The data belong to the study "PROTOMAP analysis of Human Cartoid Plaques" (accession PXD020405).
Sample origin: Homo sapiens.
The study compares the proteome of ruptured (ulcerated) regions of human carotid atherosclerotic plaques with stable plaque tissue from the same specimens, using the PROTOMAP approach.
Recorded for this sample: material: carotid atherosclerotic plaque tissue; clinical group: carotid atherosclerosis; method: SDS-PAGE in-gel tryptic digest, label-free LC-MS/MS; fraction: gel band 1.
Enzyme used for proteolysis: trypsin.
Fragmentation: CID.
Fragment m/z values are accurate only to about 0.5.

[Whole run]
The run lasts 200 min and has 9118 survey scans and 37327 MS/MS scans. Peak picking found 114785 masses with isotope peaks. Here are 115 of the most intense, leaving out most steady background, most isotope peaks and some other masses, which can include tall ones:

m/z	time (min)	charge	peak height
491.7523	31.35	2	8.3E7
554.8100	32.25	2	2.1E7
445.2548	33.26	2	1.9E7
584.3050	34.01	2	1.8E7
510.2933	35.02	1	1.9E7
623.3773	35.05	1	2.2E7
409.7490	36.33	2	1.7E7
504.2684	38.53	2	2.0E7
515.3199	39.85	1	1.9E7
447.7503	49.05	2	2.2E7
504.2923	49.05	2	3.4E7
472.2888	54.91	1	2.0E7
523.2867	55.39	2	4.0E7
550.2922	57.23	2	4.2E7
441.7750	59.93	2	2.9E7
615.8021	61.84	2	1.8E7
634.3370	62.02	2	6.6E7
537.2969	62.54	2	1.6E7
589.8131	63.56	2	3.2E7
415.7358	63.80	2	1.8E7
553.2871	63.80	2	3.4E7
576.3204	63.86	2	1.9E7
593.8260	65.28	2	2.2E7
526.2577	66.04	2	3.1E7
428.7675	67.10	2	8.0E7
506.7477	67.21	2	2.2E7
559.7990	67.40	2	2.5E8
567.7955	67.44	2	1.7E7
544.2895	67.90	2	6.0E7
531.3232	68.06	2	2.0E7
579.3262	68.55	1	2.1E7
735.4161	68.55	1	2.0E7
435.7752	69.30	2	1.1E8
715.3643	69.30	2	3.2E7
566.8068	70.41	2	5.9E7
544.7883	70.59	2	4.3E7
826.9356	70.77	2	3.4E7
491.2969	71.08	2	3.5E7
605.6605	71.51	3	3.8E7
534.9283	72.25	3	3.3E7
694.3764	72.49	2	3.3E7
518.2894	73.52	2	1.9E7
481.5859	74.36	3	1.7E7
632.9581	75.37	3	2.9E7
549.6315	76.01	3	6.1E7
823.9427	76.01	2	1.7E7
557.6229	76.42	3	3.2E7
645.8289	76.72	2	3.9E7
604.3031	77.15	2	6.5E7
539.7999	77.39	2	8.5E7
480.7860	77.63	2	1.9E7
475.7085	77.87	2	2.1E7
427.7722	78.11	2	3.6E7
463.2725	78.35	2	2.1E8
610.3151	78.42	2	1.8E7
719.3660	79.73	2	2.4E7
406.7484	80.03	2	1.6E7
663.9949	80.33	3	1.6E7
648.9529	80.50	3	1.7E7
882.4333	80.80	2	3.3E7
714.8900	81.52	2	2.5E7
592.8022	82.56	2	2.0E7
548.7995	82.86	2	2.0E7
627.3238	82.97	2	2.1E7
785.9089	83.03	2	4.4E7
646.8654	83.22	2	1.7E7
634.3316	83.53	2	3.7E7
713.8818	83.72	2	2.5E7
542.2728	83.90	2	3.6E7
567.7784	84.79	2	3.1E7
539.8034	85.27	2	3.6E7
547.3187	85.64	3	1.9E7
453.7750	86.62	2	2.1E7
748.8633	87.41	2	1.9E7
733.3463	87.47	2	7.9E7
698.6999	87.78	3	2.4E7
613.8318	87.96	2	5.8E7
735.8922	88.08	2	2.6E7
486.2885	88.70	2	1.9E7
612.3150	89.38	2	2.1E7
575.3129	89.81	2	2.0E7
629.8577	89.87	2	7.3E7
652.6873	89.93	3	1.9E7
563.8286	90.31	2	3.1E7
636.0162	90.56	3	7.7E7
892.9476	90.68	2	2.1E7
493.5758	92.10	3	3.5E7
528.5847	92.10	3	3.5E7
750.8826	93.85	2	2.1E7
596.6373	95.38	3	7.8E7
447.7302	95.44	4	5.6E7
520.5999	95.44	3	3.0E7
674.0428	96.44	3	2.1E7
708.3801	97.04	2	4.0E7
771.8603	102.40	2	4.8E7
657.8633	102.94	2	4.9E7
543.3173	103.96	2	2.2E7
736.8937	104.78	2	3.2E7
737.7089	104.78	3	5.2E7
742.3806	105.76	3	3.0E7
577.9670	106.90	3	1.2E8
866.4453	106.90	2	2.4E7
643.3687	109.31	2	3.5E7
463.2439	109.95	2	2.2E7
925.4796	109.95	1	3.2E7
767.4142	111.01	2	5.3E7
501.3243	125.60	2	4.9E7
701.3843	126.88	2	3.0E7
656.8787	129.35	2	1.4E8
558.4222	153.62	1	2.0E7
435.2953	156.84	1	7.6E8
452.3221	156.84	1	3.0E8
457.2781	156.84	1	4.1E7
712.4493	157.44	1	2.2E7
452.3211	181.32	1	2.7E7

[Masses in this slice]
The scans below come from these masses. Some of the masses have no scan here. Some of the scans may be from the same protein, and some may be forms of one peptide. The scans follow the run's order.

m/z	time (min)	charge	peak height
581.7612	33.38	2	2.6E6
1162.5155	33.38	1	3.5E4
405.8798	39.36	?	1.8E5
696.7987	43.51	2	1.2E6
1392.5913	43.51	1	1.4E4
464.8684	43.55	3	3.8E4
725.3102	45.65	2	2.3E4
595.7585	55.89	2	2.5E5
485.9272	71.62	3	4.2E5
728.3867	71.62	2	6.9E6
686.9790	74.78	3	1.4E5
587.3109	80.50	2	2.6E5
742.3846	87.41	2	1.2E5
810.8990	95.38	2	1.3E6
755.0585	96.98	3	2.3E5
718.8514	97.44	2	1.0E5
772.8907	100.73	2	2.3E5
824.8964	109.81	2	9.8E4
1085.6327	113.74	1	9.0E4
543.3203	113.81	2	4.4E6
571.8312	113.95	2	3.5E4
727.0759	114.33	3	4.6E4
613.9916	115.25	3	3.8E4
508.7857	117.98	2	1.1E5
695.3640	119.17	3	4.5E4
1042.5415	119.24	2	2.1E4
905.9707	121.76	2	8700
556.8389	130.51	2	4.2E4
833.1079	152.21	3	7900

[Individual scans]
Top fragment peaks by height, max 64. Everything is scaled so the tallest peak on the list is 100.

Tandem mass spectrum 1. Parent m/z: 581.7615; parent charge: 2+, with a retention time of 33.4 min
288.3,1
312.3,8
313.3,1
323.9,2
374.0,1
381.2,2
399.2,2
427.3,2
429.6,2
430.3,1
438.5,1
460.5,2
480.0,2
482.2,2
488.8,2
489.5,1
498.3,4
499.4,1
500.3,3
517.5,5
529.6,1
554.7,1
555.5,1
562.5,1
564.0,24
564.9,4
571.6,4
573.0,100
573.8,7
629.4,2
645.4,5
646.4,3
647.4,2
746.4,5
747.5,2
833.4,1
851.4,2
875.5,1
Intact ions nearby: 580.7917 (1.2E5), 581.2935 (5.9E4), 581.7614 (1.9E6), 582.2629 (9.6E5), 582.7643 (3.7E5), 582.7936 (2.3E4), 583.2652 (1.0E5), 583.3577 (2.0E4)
Ion assignments:
* 312.3 = y2
* 427.3 = y3
* 498.3 = y4
* 645.4 = y5
* 746.4 = y6
* 517.5 = y9++
* 500.3 = b5-H2O
* 573.0 = precursor-H2O++
* 499.4 = y4 13C
* 646.4 = y5 13C
* 747.5 = y6 13C
Top candidate: EGTETFADHR
Certainty: very high, 99%

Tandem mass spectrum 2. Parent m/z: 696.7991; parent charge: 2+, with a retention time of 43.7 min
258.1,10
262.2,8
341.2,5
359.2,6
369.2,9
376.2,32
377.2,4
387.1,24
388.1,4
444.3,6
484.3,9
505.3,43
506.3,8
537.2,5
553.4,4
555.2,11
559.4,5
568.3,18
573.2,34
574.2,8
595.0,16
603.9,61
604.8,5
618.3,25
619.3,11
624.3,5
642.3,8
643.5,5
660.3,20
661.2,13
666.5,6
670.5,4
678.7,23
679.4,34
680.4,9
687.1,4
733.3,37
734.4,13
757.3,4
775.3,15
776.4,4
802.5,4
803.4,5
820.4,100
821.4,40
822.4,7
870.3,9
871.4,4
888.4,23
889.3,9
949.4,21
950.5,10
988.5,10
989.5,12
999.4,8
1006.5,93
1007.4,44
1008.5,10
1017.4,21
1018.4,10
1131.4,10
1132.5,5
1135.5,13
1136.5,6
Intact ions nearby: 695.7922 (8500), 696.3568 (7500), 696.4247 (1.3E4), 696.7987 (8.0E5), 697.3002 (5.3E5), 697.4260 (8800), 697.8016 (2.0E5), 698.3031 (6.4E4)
Ion assignments:
* 262.2 = y2
* 376.2 = y3
* 505.3 = y4
* 618.3 = y5
* 733.3 = y6
* 820.4 = y7
* 949.4 = y8
* 1006.5 = y9
* 1135.5 = y10
* 568.3 = y10++
* 603.9 = y11++
* 258.1 = b3
* 387.1 = b4
* 444.3 = b5
* 573.2 = b6
* 660.3 = b7
* 775.3 = b8
* 888.4 = b9
* 1017.4 = b10
* 1131.4 = b11
* 802.5 = y7-H2O
* 803.4 = y7-NH3
* 988.5 = y9-H2O
* 369.2 = b4-H2O
* 555.2 = b6-H2O
* 642.3 = b7-H2O
* 757.3 = b8-H2O
* 870.3 = b9-H2O
* 999.4 = b10-H2O
* 989.5 = y9-NH3 or a10
* 377.2 = y3 13C
* 388.1 = b4 13C
* 506.3 = y4 13C
* 574.2 = b6 13C
* 619.3 = y5 13C
* 734.4 = y6 13C
* 776.4 = b8 13C
* 821.4 = y7 13C
* 871.4 = b9-H2O 13C
* 889.3 = b9 13C
* 950.5 = y8 13C
* 1007.4 = y9 13C
* 1018.4 = b10 13C
* 1132.5 = b11 13C
* 1136.5 = y10 13C
Top candidate: ADAEGESDLENSR
Certainty: very high, 99%

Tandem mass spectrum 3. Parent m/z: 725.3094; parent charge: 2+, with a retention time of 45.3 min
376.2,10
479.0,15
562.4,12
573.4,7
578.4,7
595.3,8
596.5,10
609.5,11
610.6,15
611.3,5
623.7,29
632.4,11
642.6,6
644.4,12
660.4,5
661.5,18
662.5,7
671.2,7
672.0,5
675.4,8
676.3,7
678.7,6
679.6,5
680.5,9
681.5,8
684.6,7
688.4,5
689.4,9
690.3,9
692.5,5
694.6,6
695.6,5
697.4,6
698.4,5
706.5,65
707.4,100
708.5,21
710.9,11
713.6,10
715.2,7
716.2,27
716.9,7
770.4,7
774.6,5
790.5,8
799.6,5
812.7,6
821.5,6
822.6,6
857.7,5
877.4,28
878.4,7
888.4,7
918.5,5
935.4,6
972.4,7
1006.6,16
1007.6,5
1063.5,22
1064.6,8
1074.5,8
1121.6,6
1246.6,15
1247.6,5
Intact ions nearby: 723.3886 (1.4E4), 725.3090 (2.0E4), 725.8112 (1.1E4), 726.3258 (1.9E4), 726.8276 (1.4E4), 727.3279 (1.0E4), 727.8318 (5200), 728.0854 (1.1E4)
Against scan 2, the neutral mass is about 57.02 Da heavier. Shared peaks include scan 2's b6, b7, b9 and y3. Moved by the same mass: that scan's b10 to 1074.5, y4 to 562.4, y5 to 675.4, y6 to 790.5, y7 to 877.4.
Ion assignments:
* 376.2 = y3
* 562.4 = y4
* 675.4 = y5
* 790.5 = y6
* 877.4 = y7
* 1006.6 = y8
* 1063.5 = y9
* 632.4 = y11++
* 573.4 = b6
* 660.4 = b7
* 888.4 = b9
* 1074.5 = b10
* 1246.6 = y11-NH3
* 716.2 = precursor-H2O++
* 878.4 = y7 13C
* 1007.6 = y8 13C
* 1064.6 = y9 13C
Top candidate: ADAEGESDLE(+57.02)NSR
Certainty: high, 90%

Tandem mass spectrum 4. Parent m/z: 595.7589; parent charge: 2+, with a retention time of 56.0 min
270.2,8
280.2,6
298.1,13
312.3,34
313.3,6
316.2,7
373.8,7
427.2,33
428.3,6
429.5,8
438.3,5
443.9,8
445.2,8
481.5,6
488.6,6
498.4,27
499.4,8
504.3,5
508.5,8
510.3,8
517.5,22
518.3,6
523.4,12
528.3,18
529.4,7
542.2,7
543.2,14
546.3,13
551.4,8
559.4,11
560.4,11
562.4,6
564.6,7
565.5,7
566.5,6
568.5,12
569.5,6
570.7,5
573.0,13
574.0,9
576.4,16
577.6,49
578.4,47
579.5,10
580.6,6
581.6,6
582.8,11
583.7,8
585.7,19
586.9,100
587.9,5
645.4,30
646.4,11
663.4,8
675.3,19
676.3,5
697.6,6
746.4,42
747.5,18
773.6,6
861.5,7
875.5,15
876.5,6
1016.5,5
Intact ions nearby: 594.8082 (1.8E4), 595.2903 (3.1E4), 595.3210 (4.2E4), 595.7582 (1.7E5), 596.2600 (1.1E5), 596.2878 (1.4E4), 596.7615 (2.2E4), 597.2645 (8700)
Compared with scan 1, the neutral mass is about 27.99 Da heavier. Recurring here: that scan's y2, y3, y4, y5, y6 and y9++.
Ion assignments:
* 312.3 = y2
* 427.2 = y3
* 498.4 = y4
* 645.4 = y5
* 746.4 = y6
* 373.8 = y6++
* 875.5 = y7
* 438.3 = y7++
* 517.5 = y9++
* 316.2 = b3
* 445.2 = b4
* 546.3 = b5
* 298.1 = b3-H2O
* 528.3 = b5-H2O
* 675.3 = b6-H2O
* 861.5 = b8-H2O
* 586.9 = precursor-H2O++
* 428.3 = y3 13C
* 499.4 = y4 13C
* 529.4 = b5-H2O 13C
* 646.4 = y5 13C
* 676.3 = b6-H2O 13C
* 747.5 = y6 13C
* 876.5 = y7 13C
Top candidate: (+27.99)-EGTETFADHR
Certainty: high, 90%

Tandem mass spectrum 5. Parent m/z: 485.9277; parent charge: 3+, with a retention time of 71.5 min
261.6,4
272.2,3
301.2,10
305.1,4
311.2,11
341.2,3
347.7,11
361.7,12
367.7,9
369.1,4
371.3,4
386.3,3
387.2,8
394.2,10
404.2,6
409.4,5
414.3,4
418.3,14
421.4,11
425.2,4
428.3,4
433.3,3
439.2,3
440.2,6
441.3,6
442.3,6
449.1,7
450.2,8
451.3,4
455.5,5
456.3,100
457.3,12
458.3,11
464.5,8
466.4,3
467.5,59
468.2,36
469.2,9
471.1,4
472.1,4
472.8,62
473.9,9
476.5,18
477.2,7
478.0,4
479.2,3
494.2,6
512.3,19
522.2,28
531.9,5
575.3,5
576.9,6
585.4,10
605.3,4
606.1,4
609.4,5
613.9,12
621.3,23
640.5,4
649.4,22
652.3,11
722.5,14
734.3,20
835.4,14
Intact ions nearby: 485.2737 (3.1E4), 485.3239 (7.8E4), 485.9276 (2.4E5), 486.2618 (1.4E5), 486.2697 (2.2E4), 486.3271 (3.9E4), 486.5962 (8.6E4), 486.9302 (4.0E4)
Ion assignments:
* 394.2 = y3
* 522.2 = y4
* 621.3 = y5
* 311.2 = y5++
* 734.3 = y6
* 367.7 = y6++
* 472.8 = y8++
* 585.4 = y10++
* 613.9 = y11++
* 649.4 = y12++
* 512.3 = b6
* 609.4 = b7
* 722.5 = b8
* 361.7 = b8++
* 835.4 = b9
* 418.3 = b9++
* 467.5 = b10++
* 575.3 = b12++
* 494.2 = b6-H2O
Top candidate: ASAGPQPLLVQSC(+57.02)K
Certainty: very high, 99%

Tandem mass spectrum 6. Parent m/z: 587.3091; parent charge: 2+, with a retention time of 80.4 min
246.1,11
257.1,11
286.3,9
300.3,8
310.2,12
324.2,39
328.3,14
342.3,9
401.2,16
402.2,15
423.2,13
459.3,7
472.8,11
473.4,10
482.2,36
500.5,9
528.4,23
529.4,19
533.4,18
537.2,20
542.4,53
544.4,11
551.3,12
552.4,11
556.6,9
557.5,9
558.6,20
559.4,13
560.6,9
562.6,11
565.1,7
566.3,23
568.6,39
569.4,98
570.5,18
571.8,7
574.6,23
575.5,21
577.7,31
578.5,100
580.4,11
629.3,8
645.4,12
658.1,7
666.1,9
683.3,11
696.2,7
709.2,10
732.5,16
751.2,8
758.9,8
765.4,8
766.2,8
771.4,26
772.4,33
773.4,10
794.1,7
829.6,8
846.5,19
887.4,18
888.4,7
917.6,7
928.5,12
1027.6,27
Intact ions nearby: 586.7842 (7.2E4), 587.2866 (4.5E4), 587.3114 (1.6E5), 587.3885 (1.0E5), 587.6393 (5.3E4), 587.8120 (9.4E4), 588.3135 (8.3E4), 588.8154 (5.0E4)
Ion assignments:
* 246.1 = y2
* 473.4 = y4
* 544.4 = y5
* 645.4 = y6
* 732.5 = y7
* 846.5 = y8
* 917.6 = y9
* 459.3 = y9++
* 257.1 = b2
* 328.3 = b3
* 928.5 = b9
* 1027.6 = b10
* 342.3 = y3-NH3
* 829.6 = y8-NH3
* 310.2 = b3-H2O
* 683.3 = b7-H2O
* 300.3 = a3
* 578.5 = precursor-H2O++
Top candidate: (+27.99)-EVANSTANLVK
Certainty: moderate, 75%
Next best: anything else (very low, 25%)

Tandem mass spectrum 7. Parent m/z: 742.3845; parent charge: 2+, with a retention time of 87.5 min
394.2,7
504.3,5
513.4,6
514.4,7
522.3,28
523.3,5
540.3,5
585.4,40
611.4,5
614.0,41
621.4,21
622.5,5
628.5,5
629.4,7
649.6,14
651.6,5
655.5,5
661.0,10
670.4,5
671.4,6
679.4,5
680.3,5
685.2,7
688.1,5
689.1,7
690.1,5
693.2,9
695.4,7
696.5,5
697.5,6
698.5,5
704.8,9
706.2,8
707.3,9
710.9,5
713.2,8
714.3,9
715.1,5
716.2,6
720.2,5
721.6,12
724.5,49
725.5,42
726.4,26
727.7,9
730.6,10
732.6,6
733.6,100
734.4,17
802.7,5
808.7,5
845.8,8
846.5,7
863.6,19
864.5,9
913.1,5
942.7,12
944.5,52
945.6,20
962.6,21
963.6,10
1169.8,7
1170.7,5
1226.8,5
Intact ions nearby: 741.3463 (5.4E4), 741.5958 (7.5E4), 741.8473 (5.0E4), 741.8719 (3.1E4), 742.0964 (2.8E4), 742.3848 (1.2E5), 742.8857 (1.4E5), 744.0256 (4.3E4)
Against scan 5, the neutral mass is about 27.99 Da heavier. Recurring here: that scan's y5, y6, y10++, y11++ and y12++. Moved by the same mass: scan 5's b6 to 540.3, b9 to 863.6.
Ion assignments:
* 621.4 = y5
* 734.4 = y6
* 944.5 = y8
* 1169.8 = y10
* 585.4 = y10++
* 1226.8 = y11
* 614.0 = y11++
* 649.6 = y12++
* 693.2 = y13++
* 540.3 = b6
* 863.6 = b9
* 962.6 = b10
* 504.3 = y4-H2O
* 846.5 = b9-NH3
* 522.3 = y4 or b6-H2O
* 733.6 = precursor-H2O++
* 622.5 = y5 13C
* 864.5 = b9 13C
* 963.6 = b10 13C
* 1170.7 = y10 13C
Top candidate: (+27.99)-ASAGPQPLLVQSC(+57.02)K
Certainty: moderate, 65%
Next best: AS(+27.99)AGPQPLLVQSC(+57.02)K (very low, 15%); anything else (very low, 20%)

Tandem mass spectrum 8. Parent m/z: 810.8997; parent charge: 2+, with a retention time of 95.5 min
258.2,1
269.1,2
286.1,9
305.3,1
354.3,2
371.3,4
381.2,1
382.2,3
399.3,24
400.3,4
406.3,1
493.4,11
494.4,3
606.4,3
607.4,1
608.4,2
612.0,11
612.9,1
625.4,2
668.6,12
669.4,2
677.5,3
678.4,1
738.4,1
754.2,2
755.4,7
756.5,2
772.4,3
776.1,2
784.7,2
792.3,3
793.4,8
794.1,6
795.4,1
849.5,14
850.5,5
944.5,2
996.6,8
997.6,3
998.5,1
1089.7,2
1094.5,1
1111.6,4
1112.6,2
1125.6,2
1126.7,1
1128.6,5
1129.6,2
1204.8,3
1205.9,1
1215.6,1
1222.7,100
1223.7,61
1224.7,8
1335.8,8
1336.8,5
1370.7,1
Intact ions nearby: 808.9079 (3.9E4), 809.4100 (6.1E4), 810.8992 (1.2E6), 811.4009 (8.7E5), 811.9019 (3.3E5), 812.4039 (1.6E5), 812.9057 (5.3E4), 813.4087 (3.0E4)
Ion assignments:
* 305.3 = y3
* 406.3 = y4
* 493.4 = y5
* 606.4 = y6
* 677.5 = y7
* 792.3 = y8
* 849.5 = y9
* 996.6 = y10
* 1125.6 = y11
* 1222.7 = y12
* 612.0 = y12++
* 1335.8 = y13
* 668.6 = y13++
* 286.1 = b3
* 399.3 = b4
* 625.4 = b6
* 772.4 = b7
* 944.5 = b9
* 1128.6 = b11
* 1215.6 = b12
* 269.1 = b3-NH3
* 382.2 = b4-NH3
* 608.4 = b6-NH3
* 755.4 = b7-NH3
* 1111.6 = b11-NH3
* 258.2 = a3
* 371.3 = a4
* 400.3 = b4 13C
* 494.4 = y5 13C
* 678.4 = y7 13C
* 756.5 = b7-NH3 13C
* 850.5 = y9 13C
* 1112.6 = b11-NH3 13C
* 1126.7 = y11 13C
* 1129.6 = b11 13C
* 1223.7 = y12 13C
* 1336.8 = y13 13C
Top candidate: NGNLPEFGDAISTASK
Certainty: very high, 99%

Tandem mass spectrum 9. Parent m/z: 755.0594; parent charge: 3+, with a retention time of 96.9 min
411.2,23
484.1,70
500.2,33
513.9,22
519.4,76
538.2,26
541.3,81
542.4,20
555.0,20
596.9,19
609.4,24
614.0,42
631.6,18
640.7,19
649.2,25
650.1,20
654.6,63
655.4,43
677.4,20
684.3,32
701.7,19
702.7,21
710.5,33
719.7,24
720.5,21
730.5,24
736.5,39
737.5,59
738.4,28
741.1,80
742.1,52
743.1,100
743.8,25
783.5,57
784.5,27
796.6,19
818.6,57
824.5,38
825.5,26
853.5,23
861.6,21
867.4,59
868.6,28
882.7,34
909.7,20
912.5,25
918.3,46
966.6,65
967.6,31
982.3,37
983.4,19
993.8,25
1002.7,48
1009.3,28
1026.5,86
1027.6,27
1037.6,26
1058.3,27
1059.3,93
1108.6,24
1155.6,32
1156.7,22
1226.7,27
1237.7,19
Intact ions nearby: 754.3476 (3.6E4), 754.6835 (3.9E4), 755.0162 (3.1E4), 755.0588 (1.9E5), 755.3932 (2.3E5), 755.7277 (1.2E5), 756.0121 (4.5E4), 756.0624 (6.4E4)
Ion assignments:
* 541.3 = y5
* 654.6 = y6
* 783.5 = y7
* 912.5 = y8
* 1026.5 = y9
* 1155.6 = y10
* 1226.7 = y11
* 614.0 = y11++
* 649.2 = y12++
* 818.6 = y16++
* 882.7 = y17++
* 918.3 = y18++
* 982.3 = y19++
* 684.3 = y20+++
* 500.2 = b5
* 867.4 = b9
* 966.6 = b10
* 1037.6 = b11
* 519.4 = b11++
* 1108.6 = b12
* 555.0 = b12++
* 1237.7 = b13
* 741.1 = b15++
* 1002.7 = b20++
* 1059.3 = b21++
* 411.2 = b4-H2O
* 513.9 = y9++ or y15+++
* 796.6 = b16-H2O++ or b8
* 542.4 = y5 13C
* 784.5 = y7 13C
* 868.6 = b9 13C
* 967.6 = b10 13C
* 1027.6 = y9 13C
* 1156.7 = y10 13C
Top candidate: (+27.99)-LASEAKPAAVAAENEEIGSHIK
Certainty: high, 85%
Next best: anything else (very low, 15%)

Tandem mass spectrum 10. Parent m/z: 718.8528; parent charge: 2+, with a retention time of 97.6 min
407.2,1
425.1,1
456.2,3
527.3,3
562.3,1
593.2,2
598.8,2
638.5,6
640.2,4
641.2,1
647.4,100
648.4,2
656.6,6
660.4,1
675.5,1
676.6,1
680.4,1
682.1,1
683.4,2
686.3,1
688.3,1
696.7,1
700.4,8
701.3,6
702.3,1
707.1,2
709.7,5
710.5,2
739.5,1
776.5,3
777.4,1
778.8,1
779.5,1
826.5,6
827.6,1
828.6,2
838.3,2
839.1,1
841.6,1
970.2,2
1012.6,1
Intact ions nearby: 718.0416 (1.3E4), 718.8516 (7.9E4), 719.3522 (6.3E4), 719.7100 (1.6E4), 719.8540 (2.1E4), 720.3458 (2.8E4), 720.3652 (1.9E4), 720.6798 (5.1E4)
Ion assignments:
* 456.2 = y4
* 527.3 = y5
* 826.5 = y8
* 647.4 = y12++
* 638.5 = y12-H2O++
* 593.2 = b5-H2O
* 827.6 = y8 13C
Top candidate: (+27.99)-DPPSWSVLAGHSR
Certainty: high, 85%
Next best: anything else (very low, 15%)

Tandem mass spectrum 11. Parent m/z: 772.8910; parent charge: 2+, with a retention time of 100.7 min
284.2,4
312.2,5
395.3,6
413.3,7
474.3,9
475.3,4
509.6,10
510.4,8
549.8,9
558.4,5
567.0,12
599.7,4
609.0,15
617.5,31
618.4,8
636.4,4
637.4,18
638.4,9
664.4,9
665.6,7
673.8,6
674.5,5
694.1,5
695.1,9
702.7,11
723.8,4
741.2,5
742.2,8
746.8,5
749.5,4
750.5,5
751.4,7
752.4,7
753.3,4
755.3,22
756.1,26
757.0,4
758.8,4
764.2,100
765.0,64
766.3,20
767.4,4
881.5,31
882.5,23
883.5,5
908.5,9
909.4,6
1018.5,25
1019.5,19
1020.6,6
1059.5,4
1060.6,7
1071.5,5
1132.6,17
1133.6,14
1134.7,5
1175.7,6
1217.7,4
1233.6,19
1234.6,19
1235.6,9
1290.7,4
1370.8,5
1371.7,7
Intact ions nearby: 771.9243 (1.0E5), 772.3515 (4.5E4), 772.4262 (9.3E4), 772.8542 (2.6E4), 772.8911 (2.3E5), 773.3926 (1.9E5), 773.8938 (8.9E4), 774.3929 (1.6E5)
Ion assignments:
* 474.3 = y4
* 637.4 = y5
* 881.5 = y7
* 1018.5 = y8
* 509.6 = y8++
* 1132.6 = y9
* 567.0 = y9++
* 1233.6 = y10
* 617.5 = y10++
* 673.8 = y11++
* 702.7 = y12++
* 312.2 = b3
* 413.3 = b4
* 664.4 = b6
* 908.5 = b8
* 1071.5 = b9
* 1370.8 = b12
* 749.5 = y6-NH3
* 395.3 = b4-H2O
* 510.4 = b5-NH3
* 284.2 = a3
* 751.4 = a7
* 764.2 = precursor-H2O++
* 638.4 = y5 13C
* 909.4 = b8 13C
* 1019.5 = y8 13C
* 1133.6 = y9 13C
Top candidate: (+27.99)-IGITNHDEYSLVR
Certainty: high, 85%
Next best: anything else (very low, 15%)

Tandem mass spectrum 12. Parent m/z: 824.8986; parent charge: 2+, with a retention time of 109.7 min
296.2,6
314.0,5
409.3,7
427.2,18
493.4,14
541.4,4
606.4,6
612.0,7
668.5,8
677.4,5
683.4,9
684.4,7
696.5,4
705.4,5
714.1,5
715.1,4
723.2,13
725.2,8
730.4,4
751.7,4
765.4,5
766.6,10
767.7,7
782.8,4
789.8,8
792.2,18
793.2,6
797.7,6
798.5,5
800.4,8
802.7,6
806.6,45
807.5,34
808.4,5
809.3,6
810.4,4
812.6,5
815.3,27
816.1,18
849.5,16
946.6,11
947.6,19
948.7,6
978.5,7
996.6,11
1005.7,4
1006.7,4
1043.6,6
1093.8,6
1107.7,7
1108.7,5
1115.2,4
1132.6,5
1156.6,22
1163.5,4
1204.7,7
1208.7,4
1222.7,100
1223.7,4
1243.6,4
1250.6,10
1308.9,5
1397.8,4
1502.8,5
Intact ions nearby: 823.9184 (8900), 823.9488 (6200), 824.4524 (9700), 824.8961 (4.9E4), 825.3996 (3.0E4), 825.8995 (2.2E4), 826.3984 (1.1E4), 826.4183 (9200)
Compared with scan 8, this peptide measures about 28.00 Da heavier. The peaks in common include scan 8's y6, y7, y8, y9, y10, y12, y12++ and y13++. Shifted by that mass: that scan's b3 to 314.0, b4 to 427.2, b7 to 800.4, b11 to 1156.6, b12 to 1243.6.
Ion assignments:
* 493.4 = y5
* 606.4 = y6
* 677.4 = y7
* 792.2 = y8
* 849.5 = y9
* 996.6 = y10
* 1222.7 = y12
* 612.0 = y12++
* 668.5 = y13++
* 725.2 = y14++
* 314.0 = b3
* 427.2 = b4
* 800.4 = b7
* 1043.6 = b10
* 1156.6 = b11
* 1243.6 = b12
* 1502.8 = b15
* 978.5 = y10-H2O
* 1107.7 = y11-H2O
* 1204.7 = y12-H2O
* 296.2 = b3-H2O
* 409.3 = b4-H2O
* 1397.8 = b14-H2O
* 793.2 = y8 13C
* 1108.7 = y11-H2O 13C
* 1223.7 = y12 13C
Top candidate: (+27.99)-NGNLPEFGDAISTASK
Certainty: high, 85%
Next best: anything else (very low, 15%)

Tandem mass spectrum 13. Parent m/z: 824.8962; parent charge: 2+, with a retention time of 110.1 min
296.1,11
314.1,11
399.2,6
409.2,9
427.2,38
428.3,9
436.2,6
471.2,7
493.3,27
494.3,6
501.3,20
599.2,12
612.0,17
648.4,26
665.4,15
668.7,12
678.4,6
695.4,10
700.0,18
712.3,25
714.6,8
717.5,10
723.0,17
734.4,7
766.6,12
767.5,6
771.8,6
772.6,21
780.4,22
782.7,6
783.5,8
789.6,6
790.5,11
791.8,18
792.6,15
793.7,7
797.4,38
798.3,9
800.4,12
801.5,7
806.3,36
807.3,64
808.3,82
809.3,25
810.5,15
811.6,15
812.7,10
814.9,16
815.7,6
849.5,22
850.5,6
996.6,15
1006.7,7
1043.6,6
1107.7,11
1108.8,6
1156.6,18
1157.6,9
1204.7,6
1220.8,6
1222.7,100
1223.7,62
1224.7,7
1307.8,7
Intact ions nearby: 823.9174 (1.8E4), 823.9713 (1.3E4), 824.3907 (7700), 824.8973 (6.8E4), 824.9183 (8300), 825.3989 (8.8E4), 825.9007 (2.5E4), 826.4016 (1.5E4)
Ion assignments:
* 493.3 = y5
* 849.5 = y9
* 996.6 = y10
* 1222.7 = y12
* 612.0 = y12++
* 668.7 = y13++
* 314.1 = b3
* 427.2 = b4
* 800.4 = b7
* 1043.6 = b10
* 1156.6 = b11
* 1204.7 = y12-H2O
* 296.1 = b3-H2O
* 409.2 = b4-H2O
* 783.5 = b7-NH3
* 399.2 = a4
* 428.3 = b4 13C
* 494.3 = y5 13C
* 801.5 = b7 13C
* 850.5 = y9 13C
* 1157.6 = b11 13C
* 1223.7 = y12 13C
Top candidate: (+27.99)-NGNLPEFGDAISTASK
Certainty: very low, 35%
Next best: anything else (moderate, 65%)

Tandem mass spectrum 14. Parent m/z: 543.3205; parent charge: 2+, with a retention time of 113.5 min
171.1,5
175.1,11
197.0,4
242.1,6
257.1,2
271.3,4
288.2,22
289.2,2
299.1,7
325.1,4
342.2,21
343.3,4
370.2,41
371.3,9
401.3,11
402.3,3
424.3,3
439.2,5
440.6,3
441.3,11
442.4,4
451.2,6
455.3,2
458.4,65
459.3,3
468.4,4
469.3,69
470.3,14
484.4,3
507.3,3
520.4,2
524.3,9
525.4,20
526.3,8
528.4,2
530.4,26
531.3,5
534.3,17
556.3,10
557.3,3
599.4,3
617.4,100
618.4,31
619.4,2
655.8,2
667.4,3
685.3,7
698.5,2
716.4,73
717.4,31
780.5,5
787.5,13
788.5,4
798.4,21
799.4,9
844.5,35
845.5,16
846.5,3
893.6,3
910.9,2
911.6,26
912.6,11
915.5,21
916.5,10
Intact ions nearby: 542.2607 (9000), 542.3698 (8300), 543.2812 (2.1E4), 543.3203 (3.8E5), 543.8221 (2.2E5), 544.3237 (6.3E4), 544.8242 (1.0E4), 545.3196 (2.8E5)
Ion assignments:
* 175.1 = y1
* 288.2 = y2
* 401.3 = y3
* 530.4 = y4
* 617.4 = y5
* 716.4 = y6
* 787.5 = y7
* 844.5 = y8
* 915.5 = y9
* 458.4 = y9++
* 171.1 = b2
* 242.1 = b3
* 299.1 = b4
* 370.2 = b5
* 469.3 = b6
* 556.3 = b7
* 685.3 = b8
* 798.4 = b9
* 911.6 = b10
* 599.4 = y5-H2O
* 698.5 = y6-H2O
* 451.2 = b6-H2O
* 667.4 = b8-H2O
* 780.5 = b9-H2O
* 893.6 = b10-H2O
* 342.2 = a5
* 441.3 = a6
* 528.4 = a7
* 534.3 = precursor-H2O++
* 371.3 = b5 13C
* 402.3 = y3 13C
* 470.3 = b6 13C
* 531.3 = y4 13C
* 557.3 = b7 13C
* 618.4 = y5 13C
* 717.4 = y6 13C
* 788.5 = y7 13C
* 799.4 = b9 13C
* 845.5 = y8 13C
* 912.6 = b10 13C
* 916.5 = y9 13C
Top candidate: GLAGAVSELLR
Certainty: very high, 99%

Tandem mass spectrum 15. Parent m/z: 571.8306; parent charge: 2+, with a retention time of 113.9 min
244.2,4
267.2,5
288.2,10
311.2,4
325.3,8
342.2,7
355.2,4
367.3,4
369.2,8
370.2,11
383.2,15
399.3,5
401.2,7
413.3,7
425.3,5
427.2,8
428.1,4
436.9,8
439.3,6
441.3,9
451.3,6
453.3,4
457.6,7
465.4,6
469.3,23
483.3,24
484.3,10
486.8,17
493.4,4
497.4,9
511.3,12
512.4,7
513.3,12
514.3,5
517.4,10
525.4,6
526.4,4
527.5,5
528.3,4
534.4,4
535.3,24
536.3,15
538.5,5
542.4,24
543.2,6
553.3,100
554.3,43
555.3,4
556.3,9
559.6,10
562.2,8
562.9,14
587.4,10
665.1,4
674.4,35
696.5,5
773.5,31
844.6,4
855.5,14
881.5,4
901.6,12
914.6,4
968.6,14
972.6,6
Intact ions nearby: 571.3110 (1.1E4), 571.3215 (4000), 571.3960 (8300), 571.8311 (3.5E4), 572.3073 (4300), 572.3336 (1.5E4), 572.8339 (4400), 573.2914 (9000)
Compared with scan 14, this peptide measures about 57.02 Da heavier. The peaks in common include scan 14's b5, b6, b7, y2 and y3. Shifted by that mass: that scan's b9 to 855.5, b10 to 968.6, y4 to 587.4, y5 to 674.4, y6 to 773.5.
Ion assignments:
* 288.2 = y2
* 401.2 = y3
* 587.4 = y4
* 674.4 = y5
* 773.5 = y6
* 844.6 = y7
* 901.6 = y8
* 972.6 = y9
* 486.8 = y9++
* 370.2 = b5
* 469.3 = b6
* 556.3 = b7
* 855.5 = b9
* 968.6 = b10
* 383.2 = y3-H2O
* 342.2 = a5
* 441.3 = a6
* 562.9 = precursor-H2O++
Top candidate: GLAGAVSE(+57.02)LLR
Certainty: high, 90%

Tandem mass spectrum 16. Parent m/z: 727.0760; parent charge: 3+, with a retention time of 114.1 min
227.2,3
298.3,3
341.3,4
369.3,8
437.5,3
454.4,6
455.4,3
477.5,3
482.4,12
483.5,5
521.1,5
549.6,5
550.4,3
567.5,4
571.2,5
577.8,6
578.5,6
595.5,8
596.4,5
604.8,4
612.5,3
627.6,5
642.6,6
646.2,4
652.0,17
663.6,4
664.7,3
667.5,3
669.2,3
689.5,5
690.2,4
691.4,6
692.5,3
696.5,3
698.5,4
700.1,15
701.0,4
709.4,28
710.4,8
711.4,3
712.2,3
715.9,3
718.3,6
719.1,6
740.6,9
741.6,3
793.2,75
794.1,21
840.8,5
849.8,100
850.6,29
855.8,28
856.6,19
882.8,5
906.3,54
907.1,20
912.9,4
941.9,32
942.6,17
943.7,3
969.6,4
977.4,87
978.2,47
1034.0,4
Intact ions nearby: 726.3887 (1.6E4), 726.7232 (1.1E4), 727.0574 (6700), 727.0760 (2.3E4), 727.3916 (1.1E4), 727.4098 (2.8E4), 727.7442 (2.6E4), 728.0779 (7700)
Ion assignments:
* 740.6 = y7
* 521.1 = y10++
* 549.6 = y11++
* 700.1 = y14++
* 793.2 = y15++
* 849.8 = y16++
* 906.3 = y17++
* 941.9 = y18++
* 977.4 = y19++
* 652.0 = y19+++
* 227.2 = b2
* 298.3 = b3
* 369.3 = b4
* 482.4 = b5
* 595.5 = b6
* 483.5 = b5 13C
* 741.6 = y7 13C
Top candidate: LLAALLE(+57.02)DEGGSGRPLLQAAK
Certainty: moderate, 70%
Next best: LLAALLED(+57.02)EGGSGRPLLQAAK (very low, 15%); anything else (very low, 15%)

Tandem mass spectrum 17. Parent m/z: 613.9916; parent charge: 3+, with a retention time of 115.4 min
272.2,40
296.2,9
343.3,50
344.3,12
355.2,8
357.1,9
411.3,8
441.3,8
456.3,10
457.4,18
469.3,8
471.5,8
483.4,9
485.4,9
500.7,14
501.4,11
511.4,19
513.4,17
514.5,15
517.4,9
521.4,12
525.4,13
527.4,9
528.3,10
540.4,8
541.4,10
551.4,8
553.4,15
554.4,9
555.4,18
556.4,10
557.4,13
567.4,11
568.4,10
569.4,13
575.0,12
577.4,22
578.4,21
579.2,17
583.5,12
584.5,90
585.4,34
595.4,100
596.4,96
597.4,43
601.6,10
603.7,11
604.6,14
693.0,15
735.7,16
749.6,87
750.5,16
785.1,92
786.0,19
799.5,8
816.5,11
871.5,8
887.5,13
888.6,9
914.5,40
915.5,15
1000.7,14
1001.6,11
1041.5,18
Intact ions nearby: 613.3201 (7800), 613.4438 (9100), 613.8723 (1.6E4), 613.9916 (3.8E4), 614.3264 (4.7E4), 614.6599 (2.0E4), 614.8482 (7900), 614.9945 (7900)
Ion assignments:
* 272.2 = y2
* 343.3 = y3
* 456.3 = y4
* 584.5 = y5
* 799.5 = y7
* 485.4 = y9++
* 577.4 = y11++
* 871.5 = b8
* 1041.5 = b10
* 693.0 = b13++
* 749.6 = b14++
* 785.1 = b15++
* 585.4 = y5 13C
Top candidate: DLD(+57.02)QASLAAVSQQLAPR
Certainty: very low, 35%
Next best: D(+57.02)LDQASLAAVSQQLAPR (very low, 35%); anything else (very low, 30%)

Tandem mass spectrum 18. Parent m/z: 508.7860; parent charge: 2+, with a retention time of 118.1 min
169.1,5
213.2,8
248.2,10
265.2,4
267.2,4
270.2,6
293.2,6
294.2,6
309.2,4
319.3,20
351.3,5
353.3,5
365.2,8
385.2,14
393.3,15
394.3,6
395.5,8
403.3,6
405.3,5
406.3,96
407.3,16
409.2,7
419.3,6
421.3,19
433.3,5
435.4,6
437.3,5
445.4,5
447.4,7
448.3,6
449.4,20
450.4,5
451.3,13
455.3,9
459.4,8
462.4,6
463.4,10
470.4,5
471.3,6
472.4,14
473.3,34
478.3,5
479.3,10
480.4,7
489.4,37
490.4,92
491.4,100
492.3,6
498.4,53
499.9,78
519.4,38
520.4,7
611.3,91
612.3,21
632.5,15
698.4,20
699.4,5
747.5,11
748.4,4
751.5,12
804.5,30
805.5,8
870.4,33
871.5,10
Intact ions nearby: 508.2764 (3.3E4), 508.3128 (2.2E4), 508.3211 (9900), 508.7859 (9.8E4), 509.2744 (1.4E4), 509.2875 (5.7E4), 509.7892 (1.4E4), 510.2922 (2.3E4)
Ion assignments:
* 248.2 = y2
* 319.3 = y3
* 406.3 = y4
* 519.4 = y5
* 632.5 = y6
* 747.5 = y7
* 804.5 = y8
* 459.4 = y9++
* 213.2 = b2
* 270.2 = b3
* 385.2 = b4
* 498.4 = b5
* 611.3 = b6
* 698.4 = b7
* 870.4 = b9
* 751.5 = b8-H2O
* 499.9 = precursor-H2O++
* 407.3 = y4 13C
* 520.4 = y5 13C
* 612.3 = b6 13C
* 699.4 = b7 13C
* 748.4 = y7 13C
* 805.5 = y8 13C
* 871.5 = b9 13C
Top candidate: (+27.99)-ALGDLISATK
Certainty: high, 85%
Next best: anything else (very low, 15%)

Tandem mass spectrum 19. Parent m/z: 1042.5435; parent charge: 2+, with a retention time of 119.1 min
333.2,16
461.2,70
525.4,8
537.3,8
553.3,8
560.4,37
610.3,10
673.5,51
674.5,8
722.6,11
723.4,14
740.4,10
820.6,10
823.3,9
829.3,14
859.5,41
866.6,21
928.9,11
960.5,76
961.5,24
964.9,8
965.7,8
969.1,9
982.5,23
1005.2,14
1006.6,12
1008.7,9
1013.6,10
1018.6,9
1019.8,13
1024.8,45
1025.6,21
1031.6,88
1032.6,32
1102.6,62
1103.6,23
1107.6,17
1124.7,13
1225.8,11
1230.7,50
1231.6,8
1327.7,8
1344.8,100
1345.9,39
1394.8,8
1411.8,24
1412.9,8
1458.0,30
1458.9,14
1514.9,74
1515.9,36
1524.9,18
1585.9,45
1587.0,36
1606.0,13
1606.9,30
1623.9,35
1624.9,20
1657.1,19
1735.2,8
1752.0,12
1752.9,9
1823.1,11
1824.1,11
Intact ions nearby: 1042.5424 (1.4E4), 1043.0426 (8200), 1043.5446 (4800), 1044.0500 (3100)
Ion assignments:
* 333.2 = y3
* 461.2 = y4
* 560.4 = y5
* 673.5 = y6
* 859.5 = y7
* 960.5 = y8
* 1031.6 = y9
* 1102.6 = y10
* 1230.7 = y11
* 1344.8 = y12
* 1458.0 = y13
* 1514.9 = y14
* 1585.9 = y15
* 829.3 = y16++
* 740.4 = b8
* 982.5 = b10
* 1124.7 = b12
* 1411.8 = b14
* 1524.9 = b15
* 1623.9 = b16
* 1752.0 = b17
* 1013.6 = y9-H2O
* 1327.7 = y12-NH3
* 553.3 = b6-NH3
* 610.3 = b7-NH3
* 723.4 = b8-NH3
* 1107.6 = b12-NH3
* 1394.8 = b14-NH3
* 1606.9 = b16-NH3
* 674.5 = y6 13C
* 961.5 = y8 13C
* 1032.6 = y9 13C
* 1103.6 = y10 13C
* 1231.6 = y11 13C
* 1345.9 = y12 13C
* 1412.9 = b14 13C
* 1458.9 = y13 13C
* 1515.9 = y14 13C
* 1587.0 = y15 13C
* 1624.9 = b16 13C
* 1752.9 = b17 13C
Top candidate: LNEAAAGLNQAATE(+57.02)LVQASR
Certainty: high, 90%

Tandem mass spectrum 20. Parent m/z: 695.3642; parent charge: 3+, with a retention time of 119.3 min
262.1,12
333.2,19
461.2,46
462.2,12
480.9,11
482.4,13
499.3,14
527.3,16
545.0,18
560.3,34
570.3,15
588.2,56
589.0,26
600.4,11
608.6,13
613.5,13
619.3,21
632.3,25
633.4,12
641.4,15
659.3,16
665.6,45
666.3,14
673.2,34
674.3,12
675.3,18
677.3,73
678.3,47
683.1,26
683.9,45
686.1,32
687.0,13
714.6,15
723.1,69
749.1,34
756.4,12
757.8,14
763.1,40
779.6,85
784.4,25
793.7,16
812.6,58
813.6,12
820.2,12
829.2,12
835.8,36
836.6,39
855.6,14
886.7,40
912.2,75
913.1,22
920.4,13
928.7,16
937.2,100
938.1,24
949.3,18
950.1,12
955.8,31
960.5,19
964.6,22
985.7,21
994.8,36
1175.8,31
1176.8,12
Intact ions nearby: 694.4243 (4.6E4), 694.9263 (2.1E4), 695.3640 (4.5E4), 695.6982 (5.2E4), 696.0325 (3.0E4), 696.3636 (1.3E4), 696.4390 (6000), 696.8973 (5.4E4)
The same neutral mass as scan 19, at another charge and at about the same time. Shared peaks include scan 19's y3, y4, y5, y8 and y16++.
Ion assignments:
* 262.1 = y2
* 333.2 = y3
* 461.2 = y4
* 560.3 = y5
* 960.5 = y8
* 480.9 = y8++
* 757.8 = y14++
* 793.7 = y15++
* 829.2 = y16++
* 499.3 = b5
* 570.3 = b6
* 527.3 = b11++
* 613.5 = b13++
* 763.1 = b15++
* 812.6 = b16++
* 912.2 = b18++
* 955.8 = b19++
* 855.6 = y17-H2O++
* 673.2 = y6 or y12++
* 462.2 = y4 13C
Top candidate: LNEAAAGLNQAATE(+57.02)LVQASR
Certainty: moderate, 70%
Next best: anything else (very low, 30%)

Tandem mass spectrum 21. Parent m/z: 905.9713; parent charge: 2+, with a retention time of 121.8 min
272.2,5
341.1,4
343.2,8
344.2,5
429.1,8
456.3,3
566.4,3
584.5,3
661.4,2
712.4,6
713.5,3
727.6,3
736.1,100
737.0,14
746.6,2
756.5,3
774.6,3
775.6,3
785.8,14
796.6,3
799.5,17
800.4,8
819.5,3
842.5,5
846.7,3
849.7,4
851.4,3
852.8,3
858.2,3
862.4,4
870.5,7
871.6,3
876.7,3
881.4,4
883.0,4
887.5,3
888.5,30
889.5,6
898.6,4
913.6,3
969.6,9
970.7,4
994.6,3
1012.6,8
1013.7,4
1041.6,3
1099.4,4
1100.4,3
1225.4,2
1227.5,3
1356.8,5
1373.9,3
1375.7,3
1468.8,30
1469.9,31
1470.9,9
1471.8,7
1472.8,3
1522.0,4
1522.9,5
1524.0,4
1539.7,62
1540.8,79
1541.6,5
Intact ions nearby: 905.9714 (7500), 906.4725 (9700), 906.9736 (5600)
Ion assignments:
* 272.2 = y2
* 343.2 = y3
* 456.3 = y4
* 584.5 = y5
* 712.4 = y6
* 799.5 = y7
* 898.6 = y8
* 969.6 = y9
* 842.5 = b8
* 1012.6 = b10
* 1227.5 = b12
* 1468.8 = b14
* 1539.7 = b15
* 566.4 = y5-H2O
* 994.6 = b10-H2O
* 713.5 = y6 13C
* 800.4 = y7 13C
* 970.7 = y9 13C
* 1013.7 = b10 13C
* 1469.9 = b14 13C
Top candidate: (+27.99)-DLDQASLAAVSQQLAPR
Certainty: moderate, 80%
Next best: anything else (very low, 20%)

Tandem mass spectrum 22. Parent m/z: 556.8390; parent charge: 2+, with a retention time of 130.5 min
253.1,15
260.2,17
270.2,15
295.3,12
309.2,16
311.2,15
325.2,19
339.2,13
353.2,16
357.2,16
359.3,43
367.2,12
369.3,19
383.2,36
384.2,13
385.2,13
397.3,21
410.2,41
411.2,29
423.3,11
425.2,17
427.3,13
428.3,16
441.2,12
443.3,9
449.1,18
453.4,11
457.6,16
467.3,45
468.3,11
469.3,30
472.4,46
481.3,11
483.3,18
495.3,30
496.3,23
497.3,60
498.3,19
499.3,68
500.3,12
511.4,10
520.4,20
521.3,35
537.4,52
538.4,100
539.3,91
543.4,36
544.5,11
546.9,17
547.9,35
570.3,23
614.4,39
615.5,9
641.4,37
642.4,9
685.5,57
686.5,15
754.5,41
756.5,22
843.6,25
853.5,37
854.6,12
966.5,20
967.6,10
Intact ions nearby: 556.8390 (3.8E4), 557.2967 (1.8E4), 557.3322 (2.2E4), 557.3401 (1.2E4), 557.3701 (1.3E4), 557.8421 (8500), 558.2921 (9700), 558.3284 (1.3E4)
Ion assignments:
* 260.2 = y2
* 359.3 = y3
* 472.4 = y4
* 543.4 = y5
* 614.4 = y6
* 685.5 = y7
* 756.5 = y8
* 843.6 = y9
* 270.2 = b3
* 357.2 = b4
* 428.3 = b5
* 499.3 = b6
* 570.3 = b7
* 641.4 = b8
* 754.5 = b9
* 853.5 = b10
* 966.5 = b11
* 339.2 = b4-H2O
* 410.2 = b5-H2O
* 481.3 = b6-H2O
* 547.9 = precursor-H2O++
* 500.3 = b6 13C
* 544.5 = y5 13C
* 615.5 = y6 13C
* 642.4 = b8 13C
* 686.5 = y7 13C
* 854.6 = b10 13C
* 967.6 = b11 13C
Top candidate: (+27.99)-AVASAAAALVLK
Certainty: high, 85%
Next best: anything else (very low, 15%)

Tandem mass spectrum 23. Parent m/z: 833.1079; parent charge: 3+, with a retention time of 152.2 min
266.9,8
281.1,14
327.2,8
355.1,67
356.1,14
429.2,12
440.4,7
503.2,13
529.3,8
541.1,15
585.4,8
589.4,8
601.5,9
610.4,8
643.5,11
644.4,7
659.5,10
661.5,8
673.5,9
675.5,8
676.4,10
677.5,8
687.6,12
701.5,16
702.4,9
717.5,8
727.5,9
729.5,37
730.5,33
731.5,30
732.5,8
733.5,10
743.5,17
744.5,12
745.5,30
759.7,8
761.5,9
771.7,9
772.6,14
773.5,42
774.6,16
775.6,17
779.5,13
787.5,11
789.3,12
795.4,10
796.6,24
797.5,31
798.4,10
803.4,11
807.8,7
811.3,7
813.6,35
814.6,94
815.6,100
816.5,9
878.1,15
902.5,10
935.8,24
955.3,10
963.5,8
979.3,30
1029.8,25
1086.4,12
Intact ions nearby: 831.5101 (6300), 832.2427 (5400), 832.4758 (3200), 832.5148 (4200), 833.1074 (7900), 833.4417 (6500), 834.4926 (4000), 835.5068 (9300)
Ion assignments:
* 589.4 = y5
* 676.4 = y6
* 963.5 = y9
* 878.1 = y17++
* 935.8 = y18++
* 979.3 = y19++
* 1029.8 = y20++
* 1086.4 = y21++
* 327.2 = b4
* 440.4 = b5
* 541.1 = b6
* 743.5 = b8
* 955.3 = b20++
* 610.4 = b7-H2O
* 902.5 = b19-H2O++
Top candidate: (+27.99)-GVAALTSDPAVQAIVLDTASDVLDK
Certainty: low, 40%
Next best: anything else (low, 60%)

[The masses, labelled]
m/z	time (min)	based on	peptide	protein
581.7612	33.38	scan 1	EGTETFADHR	TLN1
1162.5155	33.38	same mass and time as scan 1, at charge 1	EGTETFADHR	TLN1
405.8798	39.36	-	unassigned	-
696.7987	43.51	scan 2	ADAEGESDLENSR	TLN1
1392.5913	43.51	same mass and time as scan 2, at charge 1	ADAEGESDLENSR	TLN1
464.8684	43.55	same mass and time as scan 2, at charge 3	ADAEGESDLENSR	TLN1
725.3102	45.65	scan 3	ADAEGESDLE(+57.02)NSR	TLN1
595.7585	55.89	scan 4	(+27.99)-EGTETFADHR	TLN1
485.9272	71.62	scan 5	ASAGPQPLLVQSC(+57.02)K	TLN1
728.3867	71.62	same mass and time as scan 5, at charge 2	ASAGPQPLLVQSC(+57.02)K	TLN1
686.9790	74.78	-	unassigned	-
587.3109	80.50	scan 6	(+27.99)-EVANSTANLVK (uncertain)	TLN1 (or a close relative), if the peptide is right
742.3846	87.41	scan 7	(+27.99)-ASAGPQPLLVQSC(+57.02)K (uncertain)	TLN1, if the peptide is right
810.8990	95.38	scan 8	NGNLPEFGDAISTASK	TLN1
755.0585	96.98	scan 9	(+27.99)-LASEAKPAAVAAENEEIGSHIK	TLN1
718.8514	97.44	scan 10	(+27.99)-DPPSWSVLAGHSR	TLN1
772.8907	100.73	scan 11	(+27.99)-IGITNHDEYSLVR	TLN1
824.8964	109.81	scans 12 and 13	(+27.99)-NGNLPEFGDAISTASK	TLN1
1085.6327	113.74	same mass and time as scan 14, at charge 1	GLAGAVSELLR	TLN1
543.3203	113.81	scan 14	GLAGAVSELLR	TLN1
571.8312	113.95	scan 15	GLAGAVSE(+57.02)LLR	TLN1
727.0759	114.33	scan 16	LLAALLE(+57.02)DEGGSGRPLLQAAK (site uncertain)	TLN1
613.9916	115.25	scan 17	DLD(+57.02)QASLAAVSQQLAPR (only a guess)	TLN1, if the peptide is right
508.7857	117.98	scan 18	(+27.99)-ALGDLISATK	TLN1
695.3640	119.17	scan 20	LNEAAAGLNQAATE(+57.02)LVQASR (uncertain)	TLN1, if the peptide is right
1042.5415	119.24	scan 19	LNEAAAGLNQAATE(+57.02)LVQASR	TLN1
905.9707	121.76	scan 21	(+27.99)-DLDQASLAAVSQQLAPR (uncertain)	TLN1, if the peptide is right
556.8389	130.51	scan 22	(+27.99)-AVASAAAALVLK	TLN1
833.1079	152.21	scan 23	(+27.99)-GVAALTSDPAVQAIVLDTASDVLDK (only a guess)	TLN1, if the peptide is right

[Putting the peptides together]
- Scans 1, 2, 3, 4, 5, 8, 9, 10, 11, 12, 14, 15, 16, 18, 19 and 22: 12 peptides of Talin-1 (TLN1, Q9Y490). These scans cover residues 119-131, 593-624, 674-685, 842-854, 944-957, 1242-1261, 1416-1431, 1626-1638, 1896-1917, 2007-2016 and 2090-2099 of its 2541 residues. Scans 6, 7, 13, 17, 20, 21 and 23 may belong here too.